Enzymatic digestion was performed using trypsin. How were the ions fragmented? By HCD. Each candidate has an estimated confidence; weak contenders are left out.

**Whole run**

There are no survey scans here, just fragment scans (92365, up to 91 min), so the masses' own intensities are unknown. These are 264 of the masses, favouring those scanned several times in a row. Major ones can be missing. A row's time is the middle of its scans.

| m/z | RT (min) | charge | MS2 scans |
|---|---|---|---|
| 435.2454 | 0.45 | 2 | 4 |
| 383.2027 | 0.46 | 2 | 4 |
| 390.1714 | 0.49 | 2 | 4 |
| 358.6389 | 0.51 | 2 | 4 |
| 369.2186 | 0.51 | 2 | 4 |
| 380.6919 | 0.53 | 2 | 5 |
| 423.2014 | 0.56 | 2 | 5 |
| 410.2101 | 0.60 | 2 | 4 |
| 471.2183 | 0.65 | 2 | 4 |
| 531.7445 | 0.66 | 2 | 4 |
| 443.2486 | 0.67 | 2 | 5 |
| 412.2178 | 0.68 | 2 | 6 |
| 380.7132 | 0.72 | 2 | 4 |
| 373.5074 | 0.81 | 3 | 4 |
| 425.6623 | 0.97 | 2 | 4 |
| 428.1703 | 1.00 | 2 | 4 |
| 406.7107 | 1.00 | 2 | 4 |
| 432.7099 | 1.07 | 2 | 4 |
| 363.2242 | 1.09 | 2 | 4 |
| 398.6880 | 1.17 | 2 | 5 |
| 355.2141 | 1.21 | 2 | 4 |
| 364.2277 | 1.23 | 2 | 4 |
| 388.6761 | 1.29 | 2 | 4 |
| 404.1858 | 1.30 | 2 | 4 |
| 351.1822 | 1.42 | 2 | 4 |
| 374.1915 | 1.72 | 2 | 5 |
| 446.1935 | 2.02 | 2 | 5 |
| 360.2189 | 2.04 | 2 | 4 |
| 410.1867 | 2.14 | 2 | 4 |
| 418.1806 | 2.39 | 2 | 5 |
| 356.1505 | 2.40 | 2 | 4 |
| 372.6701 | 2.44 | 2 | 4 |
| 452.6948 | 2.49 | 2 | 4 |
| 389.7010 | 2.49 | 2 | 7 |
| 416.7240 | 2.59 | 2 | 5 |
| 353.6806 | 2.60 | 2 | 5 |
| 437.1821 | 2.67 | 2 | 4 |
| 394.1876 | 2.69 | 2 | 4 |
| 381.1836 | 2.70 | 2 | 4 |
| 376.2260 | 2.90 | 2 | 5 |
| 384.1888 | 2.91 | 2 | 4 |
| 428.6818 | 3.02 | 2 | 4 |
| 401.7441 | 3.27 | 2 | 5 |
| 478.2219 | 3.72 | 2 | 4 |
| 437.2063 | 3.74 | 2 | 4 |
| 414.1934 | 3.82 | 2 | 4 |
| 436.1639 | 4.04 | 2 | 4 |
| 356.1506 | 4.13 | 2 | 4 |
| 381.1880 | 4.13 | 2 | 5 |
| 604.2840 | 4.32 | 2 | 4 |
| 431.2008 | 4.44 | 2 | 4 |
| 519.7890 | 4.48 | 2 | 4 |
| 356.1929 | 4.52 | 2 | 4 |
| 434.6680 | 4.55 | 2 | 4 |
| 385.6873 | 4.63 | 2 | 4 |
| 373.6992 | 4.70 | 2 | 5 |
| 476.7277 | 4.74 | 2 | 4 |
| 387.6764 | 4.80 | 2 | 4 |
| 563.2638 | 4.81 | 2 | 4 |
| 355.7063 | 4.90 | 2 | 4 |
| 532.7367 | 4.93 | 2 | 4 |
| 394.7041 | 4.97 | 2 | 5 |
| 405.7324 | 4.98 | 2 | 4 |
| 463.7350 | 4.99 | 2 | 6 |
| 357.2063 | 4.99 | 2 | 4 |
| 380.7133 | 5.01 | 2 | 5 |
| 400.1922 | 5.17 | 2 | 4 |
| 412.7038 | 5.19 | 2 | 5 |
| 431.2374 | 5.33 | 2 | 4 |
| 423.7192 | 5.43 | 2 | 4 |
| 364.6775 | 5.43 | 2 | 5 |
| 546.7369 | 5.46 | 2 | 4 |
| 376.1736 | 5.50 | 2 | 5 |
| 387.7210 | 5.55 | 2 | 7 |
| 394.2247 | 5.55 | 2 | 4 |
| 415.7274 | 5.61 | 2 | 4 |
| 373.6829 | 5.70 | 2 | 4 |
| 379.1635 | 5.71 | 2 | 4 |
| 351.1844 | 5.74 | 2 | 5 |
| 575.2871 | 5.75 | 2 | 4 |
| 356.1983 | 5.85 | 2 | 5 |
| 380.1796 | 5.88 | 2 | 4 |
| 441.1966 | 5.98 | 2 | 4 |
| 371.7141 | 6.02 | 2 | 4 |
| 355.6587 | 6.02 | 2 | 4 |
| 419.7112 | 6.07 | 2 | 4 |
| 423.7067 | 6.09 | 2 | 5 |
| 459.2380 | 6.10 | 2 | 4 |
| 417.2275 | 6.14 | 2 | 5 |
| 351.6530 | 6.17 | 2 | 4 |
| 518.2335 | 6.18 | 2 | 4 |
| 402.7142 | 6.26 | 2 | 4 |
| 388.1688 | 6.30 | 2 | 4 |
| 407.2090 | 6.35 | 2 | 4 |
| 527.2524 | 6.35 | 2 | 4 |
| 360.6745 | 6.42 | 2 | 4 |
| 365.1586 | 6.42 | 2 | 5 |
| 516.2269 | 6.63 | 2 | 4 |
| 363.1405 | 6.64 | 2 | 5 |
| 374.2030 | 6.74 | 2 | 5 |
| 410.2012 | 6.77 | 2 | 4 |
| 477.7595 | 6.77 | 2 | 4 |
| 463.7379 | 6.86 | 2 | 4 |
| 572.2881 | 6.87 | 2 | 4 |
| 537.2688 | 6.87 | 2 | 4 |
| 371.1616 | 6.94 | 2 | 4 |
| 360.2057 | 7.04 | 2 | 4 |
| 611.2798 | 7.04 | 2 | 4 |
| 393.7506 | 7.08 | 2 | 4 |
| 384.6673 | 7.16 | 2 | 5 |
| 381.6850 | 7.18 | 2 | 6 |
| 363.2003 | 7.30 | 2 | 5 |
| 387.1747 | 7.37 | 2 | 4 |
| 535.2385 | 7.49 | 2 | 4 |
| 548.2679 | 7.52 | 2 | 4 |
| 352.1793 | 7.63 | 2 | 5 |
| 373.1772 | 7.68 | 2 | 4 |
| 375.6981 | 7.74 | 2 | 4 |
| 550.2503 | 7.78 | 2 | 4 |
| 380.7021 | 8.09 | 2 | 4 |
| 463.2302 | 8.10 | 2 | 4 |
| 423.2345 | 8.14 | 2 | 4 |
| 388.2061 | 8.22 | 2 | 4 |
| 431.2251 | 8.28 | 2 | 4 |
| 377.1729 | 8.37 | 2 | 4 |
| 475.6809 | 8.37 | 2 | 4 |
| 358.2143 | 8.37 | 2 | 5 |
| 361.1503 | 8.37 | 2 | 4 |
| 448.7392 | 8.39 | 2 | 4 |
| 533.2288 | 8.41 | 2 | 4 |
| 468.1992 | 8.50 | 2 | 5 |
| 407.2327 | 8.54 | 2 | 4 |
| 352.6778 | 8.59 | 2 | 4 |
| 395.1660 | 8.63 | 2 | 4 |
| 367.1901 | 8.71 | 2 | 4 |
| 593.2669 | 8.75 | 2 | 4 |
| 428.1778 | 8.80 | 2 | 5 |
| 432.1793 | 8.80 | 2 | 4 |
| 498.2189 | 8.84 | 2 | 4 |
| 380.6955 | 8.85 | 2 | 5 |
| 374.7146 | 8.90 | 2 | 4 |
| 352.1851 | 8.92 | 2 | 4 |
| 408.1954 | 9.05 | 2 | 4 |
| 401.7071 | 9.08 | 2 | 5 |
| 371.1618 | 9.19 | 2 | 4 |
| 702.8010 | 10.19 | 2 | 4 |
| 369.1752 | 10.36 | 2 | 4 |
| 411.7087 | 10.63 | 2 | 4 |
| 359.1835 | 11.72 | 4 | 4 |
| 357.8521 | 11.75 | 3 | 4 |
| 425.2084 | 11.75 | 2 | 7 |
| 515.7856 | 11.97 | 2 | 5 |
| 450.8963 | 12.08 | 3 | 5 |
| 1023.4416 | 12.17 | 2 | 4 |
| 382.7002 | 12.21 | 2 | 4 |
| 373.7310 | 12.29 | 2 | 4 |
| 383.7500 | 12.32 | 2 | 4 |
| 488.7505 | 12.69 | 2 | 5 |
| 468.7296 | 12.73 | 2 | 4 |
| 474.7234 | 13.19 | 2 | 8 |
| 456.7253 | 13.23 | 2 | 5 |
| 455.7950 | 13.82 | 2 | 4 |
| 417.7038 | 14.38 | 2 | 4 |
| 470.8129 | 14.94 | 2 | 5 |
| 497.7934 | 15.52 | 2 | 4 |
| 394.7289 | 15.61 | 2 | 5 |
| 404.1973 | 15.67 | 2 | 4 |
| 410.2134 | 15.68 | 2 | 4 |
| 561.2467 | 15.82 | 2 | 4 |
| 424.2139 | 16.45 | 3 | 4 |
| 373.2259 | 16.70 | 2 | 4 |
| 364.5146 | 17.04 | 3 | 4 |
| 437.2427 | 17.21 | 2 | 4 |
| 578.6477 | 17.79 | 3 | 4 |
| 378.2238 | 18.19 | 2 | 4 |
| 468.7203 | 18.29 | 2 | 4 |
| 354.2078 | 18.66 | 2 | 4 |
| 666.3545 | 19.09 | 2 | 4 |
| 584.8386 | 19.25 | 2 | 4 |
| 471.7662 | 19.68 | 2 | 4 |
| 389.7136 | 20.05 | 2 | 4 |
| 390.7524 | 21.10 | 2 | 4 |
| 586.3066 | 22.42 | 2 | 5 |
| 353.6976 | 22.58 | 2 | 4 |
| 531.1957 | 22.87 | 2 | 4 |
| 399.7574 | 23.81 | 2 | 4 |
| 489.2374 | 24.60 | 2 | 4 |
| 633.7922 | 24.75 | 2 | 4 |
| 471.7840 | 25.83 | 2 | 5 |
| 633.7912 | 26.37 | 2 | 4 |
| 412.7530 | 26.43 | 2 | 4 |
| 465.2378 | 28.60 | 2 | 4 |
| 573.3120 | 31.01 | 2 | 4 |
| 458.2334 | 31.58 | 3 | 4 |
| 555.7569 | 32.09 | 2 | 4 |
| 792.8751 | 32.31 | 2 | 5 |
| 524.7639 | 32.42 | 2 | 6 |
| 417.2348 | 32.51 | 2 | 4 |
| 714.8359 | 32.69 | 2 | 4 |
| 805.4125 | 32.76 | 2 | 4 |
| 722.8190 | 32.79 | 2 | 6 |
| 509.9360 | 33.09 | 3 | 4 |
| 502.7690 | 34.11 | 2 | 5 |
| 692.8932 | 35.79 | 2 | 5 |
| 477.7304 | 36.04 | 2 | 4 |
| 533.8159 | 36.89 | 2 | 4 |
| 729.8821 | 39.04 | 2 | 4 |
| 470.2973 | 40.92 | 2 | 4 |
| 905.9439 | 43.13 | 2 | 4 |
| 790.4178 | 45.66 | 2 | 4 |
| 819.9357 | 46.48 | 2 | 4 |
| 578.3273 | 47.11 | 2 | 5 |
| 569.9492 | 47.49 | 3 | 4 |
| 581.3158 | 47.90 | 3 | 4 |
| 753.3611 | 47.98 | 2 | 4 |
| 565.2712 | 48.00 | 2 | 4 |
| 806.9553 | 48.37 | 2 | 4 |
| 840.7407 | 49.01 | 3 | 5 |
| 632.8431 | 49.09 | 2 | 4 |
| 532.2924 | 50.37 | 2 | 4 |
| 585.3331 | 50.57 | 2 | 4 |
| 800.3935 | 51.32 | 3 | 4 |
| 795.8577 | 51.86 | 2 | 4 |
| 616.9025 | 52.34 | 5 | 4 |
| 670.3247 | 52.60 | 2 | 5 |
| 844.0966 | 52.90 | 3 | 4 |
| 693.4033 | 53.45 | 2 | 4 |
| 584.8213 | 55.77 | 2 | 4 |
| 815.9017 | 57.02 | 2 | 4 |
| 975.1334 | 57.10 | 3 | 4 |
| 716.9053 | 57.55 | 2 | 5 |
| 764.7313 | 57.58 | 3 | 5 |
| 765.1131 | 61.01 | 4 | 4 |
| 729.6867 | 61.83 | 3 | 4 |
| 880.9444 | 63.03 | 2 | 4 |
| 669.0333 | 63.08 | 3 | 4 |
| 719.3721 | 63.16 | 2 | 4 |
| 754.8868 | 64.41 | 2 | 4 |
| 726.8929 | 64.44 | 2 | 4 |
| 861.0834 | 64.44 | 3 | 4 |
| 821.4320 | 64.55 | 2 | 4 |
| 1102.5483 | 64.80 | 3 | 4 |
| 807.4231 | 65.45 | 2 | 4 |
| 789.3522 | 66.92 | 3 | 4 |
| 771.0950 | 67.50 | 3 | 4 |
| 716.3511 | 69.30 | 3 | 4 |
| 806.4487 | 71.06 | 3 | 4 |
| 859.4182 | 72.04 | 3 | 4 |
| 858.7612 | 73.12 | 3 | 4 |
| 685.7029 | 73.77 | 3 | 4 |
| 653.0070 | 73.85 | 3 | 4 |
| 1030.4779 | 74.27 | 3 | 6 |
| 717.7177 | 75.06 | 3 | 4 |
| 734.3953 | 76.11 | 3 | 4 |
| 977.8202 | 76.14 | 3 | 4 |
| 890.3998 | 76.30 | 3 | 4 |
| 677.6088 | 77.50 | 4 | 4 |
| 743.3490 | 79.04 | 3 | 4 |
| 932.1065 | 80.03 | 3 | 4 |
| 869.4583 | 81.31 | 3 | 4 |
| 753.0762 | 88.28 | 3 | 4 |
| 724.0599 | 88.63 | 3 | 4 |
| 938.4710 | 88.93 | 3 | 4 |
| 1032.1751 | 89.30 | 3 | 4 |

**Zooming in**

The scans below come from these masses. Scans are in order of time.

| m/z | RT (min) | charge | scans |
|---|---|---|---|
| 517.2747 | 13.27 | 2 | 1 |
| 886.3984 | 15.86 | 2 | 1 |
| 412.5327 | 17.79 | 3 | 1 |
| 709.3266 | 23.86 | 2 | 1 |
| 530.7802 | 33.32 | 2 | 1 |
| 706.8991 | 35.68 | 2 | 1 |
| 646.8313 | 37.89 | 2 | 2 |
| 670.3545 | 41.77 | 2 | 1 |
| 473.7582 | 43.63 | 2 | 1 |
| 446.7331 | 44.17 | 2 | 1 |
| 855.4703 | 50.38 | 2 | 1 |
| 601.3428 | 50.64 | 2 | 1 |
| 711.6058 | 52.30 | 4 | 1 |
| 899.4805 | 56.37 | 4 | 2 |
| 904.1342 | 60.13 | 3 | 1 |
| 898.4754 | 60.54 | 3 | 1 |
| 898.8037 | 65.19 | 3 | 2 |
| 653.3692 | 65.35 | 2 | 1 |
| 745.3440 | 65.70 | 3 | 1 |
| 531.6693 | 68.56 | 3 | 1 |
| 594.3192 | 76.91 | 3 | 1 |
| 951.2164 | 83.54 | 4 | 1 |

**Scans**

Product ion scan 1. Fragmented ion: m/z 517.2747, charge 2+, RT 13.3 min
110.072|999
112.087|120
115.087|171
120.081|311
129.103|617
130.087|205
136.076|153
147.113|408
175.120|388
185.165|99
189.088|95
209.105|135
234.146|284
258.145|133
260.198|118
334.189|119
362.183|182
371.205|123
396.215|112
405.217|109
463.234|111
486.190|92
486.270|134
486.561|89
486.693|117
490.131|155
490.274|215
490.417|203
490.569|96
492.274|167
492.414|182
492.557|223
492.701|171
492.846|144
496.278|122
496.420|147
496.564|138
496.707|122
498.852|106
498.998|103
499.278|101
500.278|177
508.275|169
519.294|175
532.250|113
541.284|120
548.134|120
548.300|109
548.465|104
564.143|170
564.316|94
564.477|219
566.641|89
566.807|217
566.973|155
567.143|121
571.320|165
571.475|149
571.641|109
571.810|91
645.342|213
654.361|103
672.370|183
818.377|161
Leading candidate: [Gln->pyro-Glu]-QLHTSLHSK - 99%
What each peak is:
110.072: imm. H
129.103: y1-H2O
147.113: y1
234.146: y2
645.342: b6-H2O
130.087: y1-NH3
672.370: y6
362.183: b3
508.275: precursor-H2O 2+
571.320: y5
371.205: y3
334.189: a3
532.250: b5-H2O
396.215: y7-H2O 2+
463.234: b4
405.217: y7 2+
654.361: y6-H2O

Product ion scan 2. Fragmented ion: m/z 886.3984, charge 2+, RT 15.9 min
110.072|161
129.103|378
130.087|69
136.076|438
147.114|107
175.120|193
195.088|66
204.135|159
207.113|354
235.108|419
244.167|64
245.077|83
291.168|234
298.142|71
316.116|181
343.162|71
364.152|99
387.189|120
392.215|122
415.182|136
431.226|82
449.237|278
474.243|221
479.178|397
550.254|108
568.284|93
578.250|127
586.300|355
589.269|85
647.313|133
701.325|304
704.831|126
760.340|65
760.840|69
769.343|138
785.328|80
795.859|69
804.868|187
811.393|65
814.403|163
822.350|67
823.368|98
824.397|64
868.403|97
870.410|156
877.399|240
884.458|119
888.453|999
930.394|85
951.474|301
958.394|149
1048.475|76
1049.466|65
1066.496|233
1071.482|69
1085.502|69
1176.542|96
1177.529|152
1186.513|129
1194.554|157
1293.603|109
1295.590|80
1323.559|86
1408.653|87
Leading candidate: YAEDVQDHIDHGTSGK - 99%
What each peak is:
136.076: imm. Y
235.108: b2
479.178: b4
129.103: y1-H2O
586.300: y6
207.113: a2
701.325: y7
951.474: y9
449.237: y5
877.399: precursor-H2O 2+
291.168: y3
1066.496: y10
804.868: y15 2+
316.116: int AED
814.403: y8
110.072: imm. H
204.135: y2
1194.554: y11
1177.529: y11-NH3
958.394: b8
769.343: y14 2+
415.182: int AEDV
647.313: y12 2+
1186.513: b10
578.250: b5
704.831: y13 2+
392.215: y4
550.254: a5
147.114: y1
364.152: b3
1176.542: y11-H2O
568.284: y6-H2O
1408.653: y13
1323.559: b11
589.269: y11-NH3 2+
930.394: a8
245.077: int ED
431.226: y5-H2O
1048.475: y10-H2O
343.162: int DVQ
1071.482: b9
130.087: y1-NH3
795.859: y15-H2O 2+
760.840: y14-NH3 2+
195.088: int HG
1049.466: y10-NH3
760.340: y14-H2O 2+

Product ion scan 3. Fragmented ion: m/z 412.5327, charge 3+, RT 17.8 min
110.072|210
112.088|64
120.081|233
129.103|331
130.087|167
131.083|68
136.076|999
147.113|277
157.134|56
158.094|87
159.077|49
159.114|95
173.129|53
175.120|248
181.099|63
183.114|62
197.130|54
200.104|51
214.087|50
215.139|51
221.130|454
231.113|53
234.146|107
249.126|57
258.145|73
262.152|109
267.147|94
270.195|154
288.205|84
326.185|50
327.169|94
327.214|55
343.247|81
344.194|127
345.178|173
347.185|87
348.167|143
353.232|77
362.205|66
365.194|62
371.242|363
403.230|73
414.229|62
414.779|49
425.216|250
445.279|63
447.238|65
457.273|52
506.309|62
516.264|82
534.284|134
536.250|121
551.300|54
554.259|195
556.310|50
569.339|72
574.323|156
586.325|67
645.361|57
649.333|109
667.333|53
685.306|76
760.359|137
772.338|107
Leading candidate: QVHVSMEYSR - 99%
What each peak is:
136.076: imm. Y
425.216: y3
175.120: y1
110.072: imm. H
554.259: y4
348.167: b3-NH3
536.250: y4-H2O
262.152: y2
772.338: y6
267.147: b5-H2O 2+
158.094: y1-NH3
347.185: b3-H2O
685.306: y5
447.238: b4-NH3
112.088: imm. R-NH3
365.194: b3
551.300: b5

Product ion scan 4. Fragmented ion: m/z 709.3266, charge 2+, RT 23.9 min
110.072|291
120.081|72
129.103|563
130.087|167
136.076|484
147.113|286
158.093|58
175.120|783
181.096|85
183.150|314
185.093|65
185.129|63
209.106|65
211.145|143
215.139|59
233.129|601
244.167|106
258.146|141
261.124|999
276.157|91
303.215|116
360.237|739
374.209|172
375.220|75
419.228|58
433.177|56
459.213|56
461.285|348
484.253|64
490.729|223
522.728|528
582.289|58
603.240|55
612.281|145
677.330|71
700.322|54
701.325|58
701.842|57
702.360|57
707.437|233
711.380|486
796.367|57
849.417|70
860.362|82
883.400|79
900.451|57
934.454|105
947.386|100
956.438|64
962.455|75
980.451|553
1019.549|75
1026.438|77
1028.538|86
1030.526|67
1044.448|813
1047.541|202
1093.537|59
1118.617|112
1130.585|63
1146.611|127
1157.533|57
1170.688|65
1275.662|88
Leading candidate: no peptide assigned

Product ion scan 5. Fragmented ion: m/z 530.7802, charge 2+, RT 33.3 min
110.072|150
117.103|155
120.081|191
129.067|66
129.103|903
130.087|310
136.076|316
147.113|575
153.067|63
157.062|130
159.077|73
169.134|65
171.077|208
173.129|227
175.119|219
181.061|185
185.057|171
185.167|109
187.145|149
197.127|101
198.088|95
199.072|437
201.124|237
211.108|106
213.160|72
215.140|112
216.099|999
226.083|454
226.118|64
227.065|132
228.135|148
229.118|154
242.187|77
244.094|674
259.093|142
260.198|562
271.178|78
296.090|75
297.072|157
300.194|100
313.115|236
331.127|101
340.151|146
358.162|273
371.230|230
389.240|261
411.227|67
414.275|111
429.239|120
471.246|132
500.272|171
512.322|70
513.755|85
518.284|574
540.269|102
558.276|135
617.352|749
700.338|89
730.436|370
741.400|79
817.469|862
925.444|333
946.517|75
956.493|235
Leading candidate: NESLVEELK - 99%
What each peak is:
216.099: a2
129.103: y1-H2O
817.469: y7
617.352: y5
244.094: b2
147.113: y1
518.284: y4
260.198: y2
226.083: b2-H2O
730.436: y6
130.087: y1-NH3
358.162: int VEE
389.240: y3
201.124: int SL
313.115: b3-H2O
371.230: y3-H2O
173.129: int SL-CO
500.272: y4-H2O
229.118: int VE
340.151: int VEE-H2O
259.093: int EE
471.246: int LVEE
227.065: b2-NH3
429.239: int ESLV
185.167: int LV-CO
211.108: int VE-H2O
331.127: b3
300.194: int SLV
242.187: y2-H2O
946.517: y8
213.160: int LV

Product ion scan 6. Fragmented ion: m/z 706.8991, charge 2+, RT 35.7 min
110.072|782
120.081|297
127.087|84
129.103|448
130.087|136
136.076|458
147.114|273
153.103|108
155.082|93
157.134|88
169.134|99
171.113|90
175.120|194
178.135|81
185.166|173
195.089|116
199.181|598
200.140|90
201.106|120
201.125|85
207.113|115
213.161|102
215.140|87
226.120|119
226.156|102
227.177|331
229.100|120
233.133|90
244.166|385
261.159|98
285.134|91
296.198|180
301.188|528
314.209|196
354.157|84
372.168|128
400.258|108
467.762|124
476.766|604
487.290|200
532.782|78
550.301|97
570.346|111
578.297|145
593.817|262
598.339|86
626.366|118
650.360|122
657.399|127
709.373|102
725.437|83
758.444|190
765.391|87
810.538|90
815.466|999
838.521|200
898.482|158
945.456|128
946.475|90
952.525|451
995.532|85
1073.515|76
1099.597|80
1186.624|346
Leading candidate: IISFHGTGISVGPK - 99%
What each peak is:
815.466: y9
110.072: imm. H
476.766: y10 2+
199.181: a2
301.188: y3
952.525: y10
129.103: y1-H2O
244.166: y2
1186.624: y12
227.177: b2
120.081: imm. F
147.114: y1
593.817: y12 2+
487.290: y5
314.209: b3
758.444: y8
296.198: b3-H2O
130.087: y1-NH3
372.168: int SFH
657.399: y7
467.762: y10-H2O 2+
650.360: y13 2+
195.089: int HG
570.346: a5
400.258: y4
226.156: y2-H2O
550.301: y11 2+
155.082: int GP
285.134: int FH
171.113: int GI
598.339: b5
201.125: int IS
995.532: b10-H2O
354.157: int SFH-H2O
127.087: int GP-CO
1099.597: y11

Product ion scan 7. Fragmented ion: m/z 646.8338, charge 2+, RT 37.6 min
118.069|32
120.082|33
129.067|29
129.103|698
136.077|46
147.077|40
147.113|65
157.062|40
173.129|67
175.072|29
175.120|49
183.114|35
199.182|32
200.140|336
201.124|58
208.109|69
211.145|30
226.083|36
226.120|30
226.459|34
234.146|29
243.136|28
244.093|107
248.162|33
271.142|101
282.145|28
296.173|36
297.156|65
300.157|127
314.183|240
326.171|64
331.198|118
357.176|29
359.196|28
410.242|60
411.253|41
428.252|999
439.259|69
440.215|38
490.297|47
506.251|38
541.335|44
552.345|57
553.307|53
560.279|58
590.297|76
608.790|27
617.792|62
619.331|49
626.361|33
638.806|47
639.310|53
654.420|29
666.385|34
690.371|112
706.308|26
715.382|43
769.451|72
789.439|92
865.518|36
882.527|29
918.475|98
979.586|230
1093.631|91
Leading candidate: SSSLEVALEETK - 90%
What each peak is:
129.103: y1-H2O
690.371: y6
244.093: b3-H2O
918.475: y8
789.439: y7
147.113: y1
619.331: y5
157.062: b2-H2O
147.077: a2
506.251: y4
248.162: y2
357.176: b4-H2O
175.072: b2
359.196: y3-H2O
Further peaks fit a co-eluting peptide: AKNPLDLLPPSK (2+), giving b2 200.140, y2 234.146, b3 314.183, y3 331.198, y4 428.252, y5 541.335, y6 654.420, y7 769.451, b8 865.518, y9 979.586, y10 1093.631

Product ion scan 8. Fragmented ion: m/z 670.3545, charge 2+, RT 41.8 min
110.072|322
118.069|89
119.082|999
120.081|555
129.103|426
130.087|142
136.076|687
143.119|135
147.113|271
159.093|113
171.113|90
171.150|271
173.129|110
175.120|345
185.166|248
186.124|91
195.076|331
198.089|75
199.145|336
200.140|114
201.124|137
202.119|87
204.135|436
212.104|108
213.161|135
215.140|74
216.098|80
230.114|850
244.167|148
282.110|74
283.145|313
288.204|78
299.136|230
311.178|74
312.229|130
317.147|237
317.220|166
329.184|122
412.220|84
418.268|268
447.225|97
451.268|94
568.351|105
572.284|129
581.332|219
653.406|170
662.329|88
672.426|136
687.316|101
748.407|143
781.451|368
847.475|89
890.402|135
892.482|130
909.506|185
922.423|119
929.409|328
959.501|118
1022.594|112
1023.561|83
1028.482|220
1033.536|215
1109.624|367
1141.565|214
Leading candidate: VVLVNQDSFYR - 90%
What each peak is:
136.076: imm. Y
120.081: imm. F
175.120: y1
199.145: b2
929.409: y7
171.150: a2
1028.482: y8
1141.565: y9
653.406: b6
312.229: b3
572.284: y4
687.316: y5
Further peaks fit a co-eluting peptide: TQSLESLYTLGK (2+), giving y1 147.113, y2 204.135, b2 230.114, b3 317.147, y3 317.220, y4 418.268, y5 581.332, y7 781.451

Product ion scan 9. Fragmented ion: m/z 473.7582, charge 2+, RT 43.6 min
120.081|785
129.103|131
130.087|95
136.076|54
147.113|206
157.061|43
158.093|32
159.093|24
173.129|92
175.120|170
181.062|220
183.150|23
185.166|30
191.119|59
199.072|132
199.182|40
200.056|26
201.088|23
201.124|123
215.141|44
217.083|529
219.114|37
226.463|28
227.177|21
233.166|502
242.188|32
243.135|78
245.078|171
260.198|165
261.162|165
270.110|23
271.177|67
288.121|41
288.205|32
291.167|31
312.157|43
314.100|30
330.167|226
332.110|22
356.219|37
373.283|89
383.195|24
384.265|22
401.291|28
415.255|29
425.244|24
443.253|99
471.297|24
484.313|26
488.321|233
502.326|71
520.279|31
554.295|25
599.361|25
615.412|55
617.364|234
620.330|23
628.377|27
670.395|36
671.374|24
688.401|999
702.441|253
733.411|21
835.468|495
Leading candidate: DESLEILK - 99%
What each peak is:
217.083: a2
702.441: y6
330.167: int ESL
147.113: y1
245.078: b2
260.198: y2
129.103: y1-H2O
443.253: int SLEI
130.087: y1-NH3
373.283: y3
502.326: y4
615.412: y5
312.157: int ESL-H2O
356.219: int LEI
242.188: y2-H2O
314.100: b3-H2O
484.313: y4-H2O
332.110: b3

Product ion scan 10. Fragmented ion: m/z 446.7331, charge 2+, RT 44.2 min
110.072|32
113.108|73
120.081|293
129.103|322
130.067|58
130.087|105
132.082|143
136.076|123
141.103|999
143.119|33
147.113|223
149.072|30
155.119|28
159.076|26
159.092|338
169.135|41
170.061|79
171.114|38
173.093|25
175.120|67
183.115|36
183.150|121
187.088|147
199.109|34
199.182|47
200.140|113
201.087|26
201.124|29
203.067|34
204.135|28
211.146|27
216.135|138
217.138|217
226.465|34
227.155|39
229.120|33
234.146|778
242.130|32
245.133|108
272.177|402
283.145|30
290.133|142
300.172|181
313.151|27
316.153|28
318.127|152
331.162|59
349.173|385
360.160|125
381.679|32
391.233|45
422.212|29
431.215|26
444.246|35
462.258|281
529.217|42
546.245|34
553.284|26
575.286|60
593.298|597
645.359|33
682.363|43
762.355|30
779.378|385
Leading candidate: IWMLDSK - 99%
What each peak is:
234.146: y2
593.298: y5
272.177: a2
779.378: y6
349.173: y3
159.092: imm. W
129.103: y1-H2O
462.258: y4
147.113: y1
217.138: int ML-CO
300.172: b2
318.127: int WM
290.133: int WM-CO
216.135: y2-H2O
360.160: int MLD
245.133: int ML
130.087: y1-NH3
575.286: y5-H2O
331.162: y3-H2O
444.246: y4-H2O
203.067: int DS
229.120: int LD
381.679: y6-NH3 2+
762.355: y6-NH3
201.124: int LD-CO
316.153: int LDS
431.215: b3

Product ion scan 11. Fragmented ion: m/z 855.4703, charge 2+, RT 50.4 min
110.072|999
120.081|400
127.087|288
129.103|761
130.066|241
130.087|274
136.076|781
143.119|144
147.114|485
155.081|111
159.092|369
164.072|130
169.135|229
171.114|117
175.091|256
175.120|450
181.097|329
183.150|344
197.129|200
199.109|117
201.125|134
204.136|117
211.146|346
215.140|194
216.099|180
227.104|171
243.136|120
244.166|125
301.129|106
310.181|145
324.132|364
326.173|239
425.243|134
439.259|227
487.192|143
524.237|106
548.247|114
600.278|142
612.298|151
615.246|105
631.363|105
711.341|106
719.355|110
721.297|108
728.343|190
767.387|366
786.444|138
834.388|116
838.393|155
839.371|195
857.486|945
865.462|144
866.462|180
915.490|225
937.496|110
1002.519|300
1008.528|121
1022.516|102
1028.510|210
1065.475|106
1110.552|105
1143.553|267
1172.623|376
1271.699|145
Leading candidate: LPVEVGISPSVEQVEK - 80%; or something else - 20%
What each peak is:
129.103: y1-H2O
147.114: y1
1172.623: y11
211.146: b2
183.150: a2
1002.519: y9
130.087: y1-NH3
439.259: b4
915.490: y8
1271.699: y12

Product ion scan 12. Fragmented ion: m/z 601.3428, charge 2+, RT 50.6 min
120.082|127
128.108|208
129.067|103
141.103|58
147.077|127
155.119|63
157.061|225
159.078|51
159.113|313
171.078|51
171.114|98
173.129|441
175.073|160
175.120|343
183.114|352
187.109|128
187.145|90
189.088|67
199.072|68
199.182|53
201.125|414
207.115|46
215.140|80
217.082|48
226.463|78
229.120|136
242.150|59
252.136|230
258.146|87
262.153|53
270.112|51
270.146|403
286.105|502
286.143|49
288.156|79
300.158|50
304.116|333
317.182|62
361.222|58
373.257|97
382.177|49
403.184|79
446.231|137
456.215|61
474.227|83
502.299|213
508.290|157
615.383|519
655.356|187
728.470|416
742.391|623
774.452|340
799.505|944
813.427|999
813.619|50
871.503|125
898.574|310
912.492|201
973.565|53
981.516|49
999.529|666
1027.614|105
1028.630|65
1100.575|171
Leading candidate: SSEVAILEVVR - 99%
What each peak is:
799.505: y7
615.383: y5
286.105: b3-H2O
728.470: y6
175.120: y1
304.116: b3
898.574: y8
157.061: b2-H2O
502.299: y4
175.073: b2
147.077: a2
1027.614: y9
373.257: y3
474.227: b5
403.184: b4
456.215: b5-H2O
300.158: int EVA
Further peaks fit a co-eluting peptide: VTSVASFFVSR (2+), giving b2 201.125, y2 262.153, b3 288.156, y3 361.222, y4 508.290, y5 655.356, y6 742.391, y7 813.427, y8 912.492, y9 999.529, y10 1100.575

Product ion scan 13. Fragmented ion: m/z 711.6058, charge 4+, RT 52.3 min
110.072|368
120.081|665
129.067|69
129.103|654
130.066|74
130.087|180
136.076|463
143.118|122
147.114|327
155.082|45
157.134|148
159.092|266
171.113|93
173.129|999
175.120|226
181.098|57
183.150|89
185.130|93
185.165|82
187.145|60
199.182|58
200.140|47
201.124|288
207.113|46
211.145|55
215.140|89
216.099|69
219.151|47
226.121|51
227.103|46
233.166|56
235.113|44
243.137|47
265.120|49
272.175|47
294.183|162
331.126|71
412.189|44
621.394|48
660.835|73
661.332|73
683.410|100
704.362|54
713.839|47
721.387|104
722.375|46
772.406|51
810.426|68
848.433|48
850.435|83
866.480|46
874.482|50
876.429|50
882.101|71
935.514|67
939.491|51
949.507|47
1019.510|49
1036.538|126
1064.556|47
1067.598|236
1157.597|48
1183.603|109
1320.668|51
Leading candidate: SLTNDWEEHLAVKHFSVEGQLEFK - 90%
What each peak is:
173.129: a2
120.081: imm. F
129.103: y1-H2O
110.072: imm. H
147.114: y1
201.124: b2
159.092: imm. W
130.087: y1-NH3
294.183: y2
157.134: int LA-CO
1036.538: y9
143.118: int AV-CO
1183.603: y10
721.387: y6
171.113: int AV
185.130: int LA
215.140: int LT
850.435: y7
661.332: y11 2+ isotope
660.835: y11 2+
331.126: int TND
216.099: int TN
187.145: int LT-CO
704.362: y6-NH3
1320.668: y11
1019.510: y9-NH3
243.137: int LE
949.507: y8
866.480: y15 2+

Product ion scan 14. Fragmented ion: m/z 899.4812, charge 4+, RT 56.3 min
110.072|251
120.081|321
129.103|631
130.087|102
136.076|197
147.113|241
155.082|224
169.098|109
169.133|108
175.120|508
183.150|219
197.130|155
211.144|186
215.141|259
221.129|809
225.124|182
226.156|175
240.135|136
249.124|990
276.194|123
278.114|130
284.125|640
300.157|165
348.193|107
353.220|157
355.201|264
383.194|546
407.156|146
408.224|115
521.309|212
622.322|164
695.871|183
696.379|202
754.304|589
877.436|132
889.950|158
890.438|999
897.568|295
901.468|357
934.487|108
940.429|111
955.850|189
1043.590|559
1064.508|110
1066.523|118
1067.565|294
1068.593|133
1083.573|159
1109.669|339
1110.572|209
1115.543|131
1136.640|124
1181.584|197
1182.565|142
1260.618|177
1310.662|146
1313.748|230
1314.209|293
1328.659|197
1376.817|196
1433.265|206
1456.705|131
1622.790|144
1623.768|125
Leading candidate: TFVPGEVPAAPEEPKEDEAPKPVAPTPEQIIAIK - 60%; or something else - 40%
What each peak is:
249.124: b2
221.129: a2
284.125: int PGE
129.103: y1-H2O
383.194: int VPGE
1109.669: y10
120.081: imm. F
355.201: int EPK
147.113: y1
1433.265: y27 2+
1376.817: y13
955.850: y27 3+
240.135: int PAA
348.193: b3
130.087: y1-NH3

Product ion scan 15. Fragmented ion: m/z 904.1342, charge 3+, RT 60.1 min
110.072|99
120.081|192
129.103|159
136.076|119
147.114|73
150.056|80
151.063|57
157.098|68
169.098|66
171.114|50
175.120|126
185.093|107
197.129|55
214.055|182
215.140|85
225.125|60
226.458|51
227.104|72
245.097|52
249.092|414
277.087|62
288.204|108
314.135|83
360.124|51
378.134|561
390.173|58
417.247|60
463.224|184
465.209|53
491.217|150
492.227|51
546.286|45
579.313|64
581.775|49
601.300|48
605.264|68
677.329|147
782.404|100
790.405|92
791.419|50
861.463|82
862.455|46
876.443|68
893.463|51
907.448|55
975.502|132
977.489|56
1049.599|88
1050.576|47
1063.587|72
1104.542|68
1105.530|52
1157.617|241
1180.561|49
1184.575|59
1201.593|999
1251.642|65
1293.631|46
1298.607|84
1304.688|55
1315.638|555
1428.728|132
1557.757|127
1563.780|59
Leading candidate: RLYQM[Oxidation]QAN[Deamidated]GTLLFPAINVNDSVTK - 85%; or something else - 15%
What each peak is:
1157.617: y11
120.081: imm. F
129.103: y1-H2O
136.076: imm. Y
147.114: y1
876.443: y8
579.313: y11 2+
1304.688: y12
907.448: b7
581.775: b10-H2O 2+
1293.631: b11

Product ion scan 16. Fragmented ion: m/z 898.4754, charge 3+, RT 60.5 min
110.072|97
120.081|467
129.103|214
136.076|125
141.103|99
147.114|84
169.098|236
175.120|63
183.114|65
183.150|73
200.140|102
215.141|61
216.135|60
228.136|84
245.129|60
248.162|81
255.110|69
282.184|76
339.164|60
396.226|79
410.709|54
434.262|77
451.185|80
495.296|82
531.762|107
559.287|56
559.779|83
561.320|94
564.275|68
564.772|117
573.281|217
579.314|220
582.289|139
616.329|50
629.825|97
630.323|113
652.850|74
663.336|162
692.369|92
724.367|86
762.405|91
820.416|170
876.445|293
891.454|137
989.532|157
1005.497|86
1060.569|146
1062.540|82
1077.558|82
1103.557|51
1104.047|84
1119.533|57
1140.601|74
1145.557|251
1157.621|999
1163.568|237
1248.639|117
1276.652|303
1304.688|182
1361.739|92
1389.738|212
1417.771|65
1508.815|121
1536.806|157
Against scan 15, the neutral mass is about 16.98 Da lighter. The peaks in common include that scan's y1, y8, y11, y11 2+ and y12. Moved by the same mass: scan 15's b11 to 1276.652.
Leading candidate: RLYQMQANGTLLFPAINVNDSVTK - 99%
What each peak is:
1157.621: y11
120.081: imm. F
1276.652: b11
876.445: y8
1145.557: b10-H2O
1163.568: b10
169.098: int PA
579.314: y11 2+
573.281: b10-H2O 2+
129.103: y1-H2O
1389.738: b12
1304.688: y12
820.416: b6
663.336: y6
989.532: y9
1536.806: b13
1060.569: y10
582.289: b10 2+
891.454: b7
136.076: imm. Y
1508.815: a13
630.323: b11-H2O 2+ isotope
531.762: b9 2+
200.140: int IN-CO
141.103: int PA-CO
629.825: b11-H2O 2+
561.320: b4
1361.739: a12
762.405: y7
1005.497: b8
147.114: y1
228.136: int IN
495.296: int PAINV
248.162: y2
396.226: int PAIN
434.262: y4
282.184: int PAI
1140.601: y11-NH3
652.850: y12 2+
1417.771: y13
215.141: int TL
245.129: int FP
410.709: b6 2+

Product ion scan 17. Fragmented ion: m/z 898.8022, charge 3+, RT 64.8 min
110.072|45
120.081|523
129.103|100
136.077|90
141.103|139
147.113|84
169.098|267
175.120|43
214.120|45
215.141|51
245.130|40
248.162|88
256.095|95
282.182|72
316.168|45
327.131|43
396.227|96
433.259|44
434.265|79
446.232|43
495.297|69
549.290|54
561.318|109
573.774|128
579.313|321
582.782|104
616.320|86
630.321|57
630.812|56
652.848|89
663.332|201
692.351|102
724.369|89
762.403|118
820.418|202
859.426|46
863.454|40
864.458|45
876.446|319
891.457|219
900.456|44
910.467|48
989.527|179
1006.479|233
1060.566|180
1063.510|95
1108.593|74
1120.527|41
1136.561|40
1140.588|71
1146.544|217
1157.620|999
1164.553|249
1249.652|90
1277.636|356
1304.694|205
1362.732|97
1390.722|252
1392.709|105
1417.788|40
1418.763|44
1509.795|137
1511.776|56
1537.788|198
Against scan 16, this peptide measures about 0.98 Da heavier. Shared peaks include scan 16's y8, y9, y10, y11, y11 2+, y12, y12 2+ and y13. Shifted by that mass, divided by the ion's charge: scan 16's b8 to 1006.479, b10 to 1164.553, b10 2+ to 582.782, b11 to 1277.636, b12 to 1390.722.
Leading candidate: RLYQMQAN[Deamidated]GTLLFPAINVNDSVTK - 99%
What each peak is:
1157.620: y11
120.081: imm. F
1277.636: b11
579.313: y11 2+
876.446: y8
169.098: int PA
1390.722: b12
1164.553: b10
1006.479: b8
891.457: b7
1146.544: b10-H2O
1304.694: y12
820.418: b6
663.332: y6
1537.788: b13
1060.566: y10
989.527: y9
141.103: int PA-CO
1509.795: a13
573.774: b10-H2O 2+
762.403: y7
561.318: b4
582.782: b10 2+
692.351: b5
129.103: y1-H2O
1362.732: a12
396.227: int PAIN
1063.510: b9
136.077: imm. Y
652.848: y12 2+
248.162: y2
147.113: y1
434.265: y4
282.182: int PAI
1140.588: y11-NH3
495.297: int PAINV
630.321: b11-H2O 2+
630.812: b11-NH3 2+
549.290: y5
215.141: int TL
859.426: y8-NH3
316.168: int FPA
214.120: int NV
433.259: b3
446.232: b7 2+
863.454: a7
1417.788: y13
245.130: int FP
1136.561: a10

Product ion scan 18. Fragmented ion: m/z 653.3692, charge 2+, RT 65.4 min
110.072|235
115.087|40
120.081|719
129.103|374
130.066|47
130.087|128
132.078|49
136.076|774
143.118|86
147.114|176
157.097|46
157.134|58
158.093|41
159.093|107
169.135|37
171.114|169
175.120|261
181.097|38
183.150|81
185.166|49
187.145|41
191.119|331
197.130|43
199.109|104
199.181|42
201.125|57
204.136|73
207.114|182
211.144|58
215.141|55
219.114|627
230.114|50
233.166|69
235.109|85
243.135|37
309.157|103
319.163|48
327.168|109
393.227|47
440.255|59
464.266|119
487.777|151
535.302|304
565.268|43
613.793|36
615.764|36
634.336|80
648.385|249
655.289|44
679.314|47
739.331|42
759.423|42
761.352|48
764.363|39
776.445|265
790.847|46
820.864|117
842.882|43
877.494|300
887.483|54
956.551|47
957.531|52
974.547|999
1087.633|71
Leading candidate: FALPTQLAAAFR - 99%
What each peak is:
974.547: y9
120.081: imm. F
219.114: b2
191.119: a2
535.302: y5
877.494: y8
776.445: y7
175.120: y1
648.385: y6
171.114: int PT-CO
487.777: y9 2+
464.266: y4
327.168: int PTQ
199.109: int PT
309.157: int PTQ-H2O
183.150: int LP-CO
1087.633: y10
440.255: int LPTQ
211.144: int LP
230.114: int TQ
393.227: y3
759.423: y7-NH3
158.093: y1-NH3
181.097: int PT-H2O

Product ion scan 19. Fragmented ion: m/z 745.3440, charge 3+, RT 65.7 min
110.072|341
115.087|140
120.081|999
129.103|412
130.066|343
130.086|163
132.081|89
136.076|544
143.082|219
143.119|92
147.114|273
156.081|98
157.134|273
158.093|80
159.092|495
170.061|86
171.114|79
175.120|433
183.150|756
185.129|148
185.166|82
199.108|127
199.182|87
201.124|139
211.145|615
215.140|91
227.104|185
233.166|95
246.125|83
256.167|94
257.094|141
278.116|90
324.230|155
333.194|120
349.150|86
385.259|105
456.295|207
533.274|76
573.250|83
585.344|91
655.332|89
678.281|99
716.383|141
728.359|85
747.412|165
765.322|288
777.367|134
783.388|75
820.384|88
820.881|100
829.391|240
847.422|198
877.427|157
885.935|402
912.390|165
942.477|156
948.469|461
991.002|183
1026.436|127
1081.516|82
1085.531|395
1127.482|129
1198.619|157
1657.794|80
Leading candidate: ALYNALDFAQTNFGNE[Methyl]M[Oxidation]ER - 20%; or ALYNALDFAQTNFGNEM[Oxidation]E[Methyl]R - 20%; or something else - 60%
Too few site-determining ions to place the modification firmly.
What each peak is for the first candidate:
120.081: imm. F
136.076: imm. Y
175.120: y1
765.322: y6
157.134: a2
912.390: y7
185.129: b2
1127.482: y9
1026.436: y8
349.150: int YNA
158.093: y1-NH3
533.274: b5

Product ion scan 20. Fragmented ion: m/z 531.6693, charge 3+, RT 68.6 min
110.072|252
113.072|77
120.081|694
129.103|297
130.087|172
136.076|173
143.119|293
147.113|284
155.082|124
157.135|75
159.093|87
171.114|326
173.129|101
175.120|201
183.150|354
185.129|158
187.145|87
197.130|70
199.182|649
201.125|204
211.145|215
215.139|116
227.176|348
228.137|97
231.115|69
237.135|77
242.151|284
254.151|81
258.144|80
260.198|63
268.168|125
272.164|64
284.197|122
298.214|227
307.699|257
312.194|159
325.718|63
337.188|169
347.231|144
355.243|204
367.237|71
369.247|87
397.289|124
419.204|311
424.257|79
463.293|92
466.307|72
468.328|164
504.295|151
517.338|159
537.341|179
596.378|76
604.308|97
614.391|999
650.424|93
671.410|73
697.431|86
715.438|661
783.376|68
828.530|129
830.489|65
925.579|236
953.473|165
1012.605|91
Leading candidate: IIAVALSPITPGLSLK - 99%
What each peak is:
614.391: y6
715.438: y7
199.182: a2
183.150: int PI-CO
227.176: b2
171.114: int AV
129.103: y1-H2O
143.119: int AV-CO
147.113: y1
242.151: int AVA
307.699: y6 2+
925.579: y9
298.214: b3
211.145: int PI
201.125: int LS
130.087: y1-NH3
312.194: int PIT
517.338: y5
185.129: int IA
347.231: y3
828.530: y8
268.168: int PGL
155.082: int PG
284.197: int IAV
215.139: int IT
173.129: int LS-CO
650.424: b7-H2O
463.293: y9 2+
1012.605: y10
187.145: int IT-CO
697.431: y7-H2O
254.151: int ALS-H2O
596.378: y6-H2O
157.135: int IA-CO
197.130: int IT-H2O
272.164: int ALS
260.198: y2

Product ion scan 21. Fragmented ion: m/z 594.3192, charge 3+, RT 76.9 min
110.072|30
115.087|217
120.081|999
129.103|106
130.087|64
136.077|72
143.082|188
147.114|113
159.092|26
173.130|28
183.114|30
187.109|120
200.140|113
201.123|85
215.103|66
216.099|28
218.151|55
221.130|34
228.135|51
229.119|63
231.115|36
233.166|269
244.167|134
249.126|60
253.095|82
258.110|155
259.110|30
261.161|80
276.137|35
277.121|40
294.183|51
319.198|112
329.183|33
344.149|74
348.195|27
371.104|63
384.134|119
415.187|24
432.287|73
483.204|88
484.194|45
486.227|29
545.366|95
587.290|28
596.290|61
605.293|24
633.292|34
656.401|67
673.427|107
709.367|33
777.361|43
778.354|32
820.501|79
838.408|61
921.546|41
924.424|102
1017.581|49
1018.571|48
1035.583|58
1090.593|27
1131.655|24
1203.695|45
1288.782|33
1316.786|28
Leading candidate: AADVEFLNTFQLLTAK - 99%
What each peak is:
120.081: imm. F
233.166: int FL-CO
115.087: a2
143.082: b2
258.110: b3
187.109: int DV-CO
200.140: y2-H2O
147.114: y1
319.198: y3
673.427: y6
129.103: y1-H2O
545.366: y5
201.123: y2-NH3
261.161: int FL
820.501: y7
344.149: int DVE
432.287: y4
656.401: y6-NH3
215.103: int DV
130.087: y1-NH3
229.119: int VE
249.126: int TF
1035.583: y9
218.151: y2
228.135: int LN
1017.581: y9-H2O
1018.571: y9-NH3
921.546: y8
277.121: int EF
231.115: int TF-H2O
276.137: int FQ
221.130: int TF-CO
633.292: b6
329.183: int LNT
259.110: int EF-H2O
486.227: b5
216.099: int NT
605.293: a6
1131.655: y10-NH3
415.187: int ADVE

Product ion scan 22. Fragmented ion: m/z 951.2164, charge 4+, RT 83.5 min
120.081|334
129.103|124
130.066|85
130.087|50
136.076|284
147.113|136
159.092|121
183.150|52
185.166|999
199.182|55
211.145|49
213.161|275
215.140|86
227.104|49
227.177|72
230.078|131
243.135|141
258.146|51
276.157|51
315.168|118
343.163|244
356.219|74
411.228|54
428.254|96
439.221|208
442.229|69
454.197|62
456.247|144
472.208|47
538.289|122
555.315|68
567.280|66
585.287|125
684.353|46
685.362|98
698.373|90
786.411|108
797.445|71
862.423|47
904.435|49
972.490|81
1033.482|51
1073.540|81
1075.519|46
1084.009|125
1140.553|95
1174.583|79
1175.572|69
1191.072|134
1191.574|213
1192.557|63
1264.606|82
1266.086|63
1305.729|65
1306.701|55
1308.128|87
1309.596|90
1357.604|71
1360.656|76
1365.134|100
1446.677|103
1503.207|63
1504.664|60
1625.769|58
Leading candidate: VIGGDLLELYNSFTITTSHDHQWTTWTFVYEK - 99%
What each peak is:
185.166: a2
120.081: imm. F
136.076: imm. Y
213.161: b2
343.163: int IGGD
1191.574: y19 2+ isotope
439.221: y3
243.135: int LE
147.113: y1
1191.072: y19 2+
230.078: int GGD
1084.009: y17 2+
129.103: y1-H2O
538.289: y4
159.092: imm. W
786.411: y6
1446.677: y23 2+
1365.134: y22 2+
685.362: y5
1140.553: y18 2+
1308.128: y21 2+
215.140: int TI
130.066: y2-NH3 2+
1264.606: y20 2+
1073.540: y8
972.490: y7
1174.583: y9
1360.656: y10
356.219: int LLE
227.177: int LL
797.445: b8
442.229: b5
555.315: b6
1503.207: y24 2+
1625.769: y12
199.182: int LL-CO
276.157: y2
258.146: y2-H2O
1033.482: y16 2+
130.087: y1-NH3

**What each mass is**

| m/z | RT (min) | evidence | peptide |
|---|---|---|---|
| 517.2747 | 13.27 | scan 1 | [Gln->pyro-Glu]-QLHTSLHSK |
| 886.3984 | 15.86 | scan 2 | YAEDVQDHIDHGTSGK |
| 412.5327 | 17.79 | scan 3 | QVHVSMEYSR |
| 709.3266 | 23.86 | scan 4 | no label |
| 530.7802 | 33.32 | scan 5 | NESLVEELK |
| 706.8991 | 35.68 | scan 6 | IISFHGTGISVGPK |
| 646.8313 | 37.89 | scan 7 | SSSLEVALEETK |
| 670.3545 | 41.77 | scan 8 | VVLVNQDSFYR |
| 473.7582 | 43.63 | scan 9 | DESLEILK |
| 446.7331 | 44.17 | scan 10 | IWMLDSK |
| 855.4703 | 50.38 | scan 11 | LPVEVGISPSVEQVEK (uncertain) |
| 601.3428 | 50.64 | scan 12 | SSEVAILEVVR |
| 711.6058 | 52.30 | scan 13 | SLTNDWEEHLAVKHFSVEGQLEFK |
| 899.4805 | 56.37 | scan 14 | TFVPGEVPAAPEEPKEDEAPKPVAPTPEQIIAIK (uncertain) |
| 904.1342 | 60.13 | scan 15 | RLYQM[Oxidation]QAN[Deamidated]GTLLFPAINVNDSVTK |
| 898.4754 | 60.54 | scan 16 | RLYQMQANGTLLFPAINVNDSVTK |
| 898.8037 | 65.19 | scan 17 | RLYQMQAN[Deamidated]GTLLFPAINVNDSVTK |
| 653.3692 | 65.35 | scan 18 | FALPTQLAAAFR |
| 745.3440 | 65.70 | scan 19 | ALYNALDFAQTNFGNE[Methyl]M[Oxidation]ER (only a guess) |
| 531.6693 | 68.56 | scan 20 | IIAVALSPITPGLSLK |
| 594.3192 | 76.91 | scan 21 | AADVEFLNTFQLLTAK |
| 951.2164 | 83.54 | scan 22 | VIGGDLLELYNSFTITTSHDHQWTTWTFVYEK |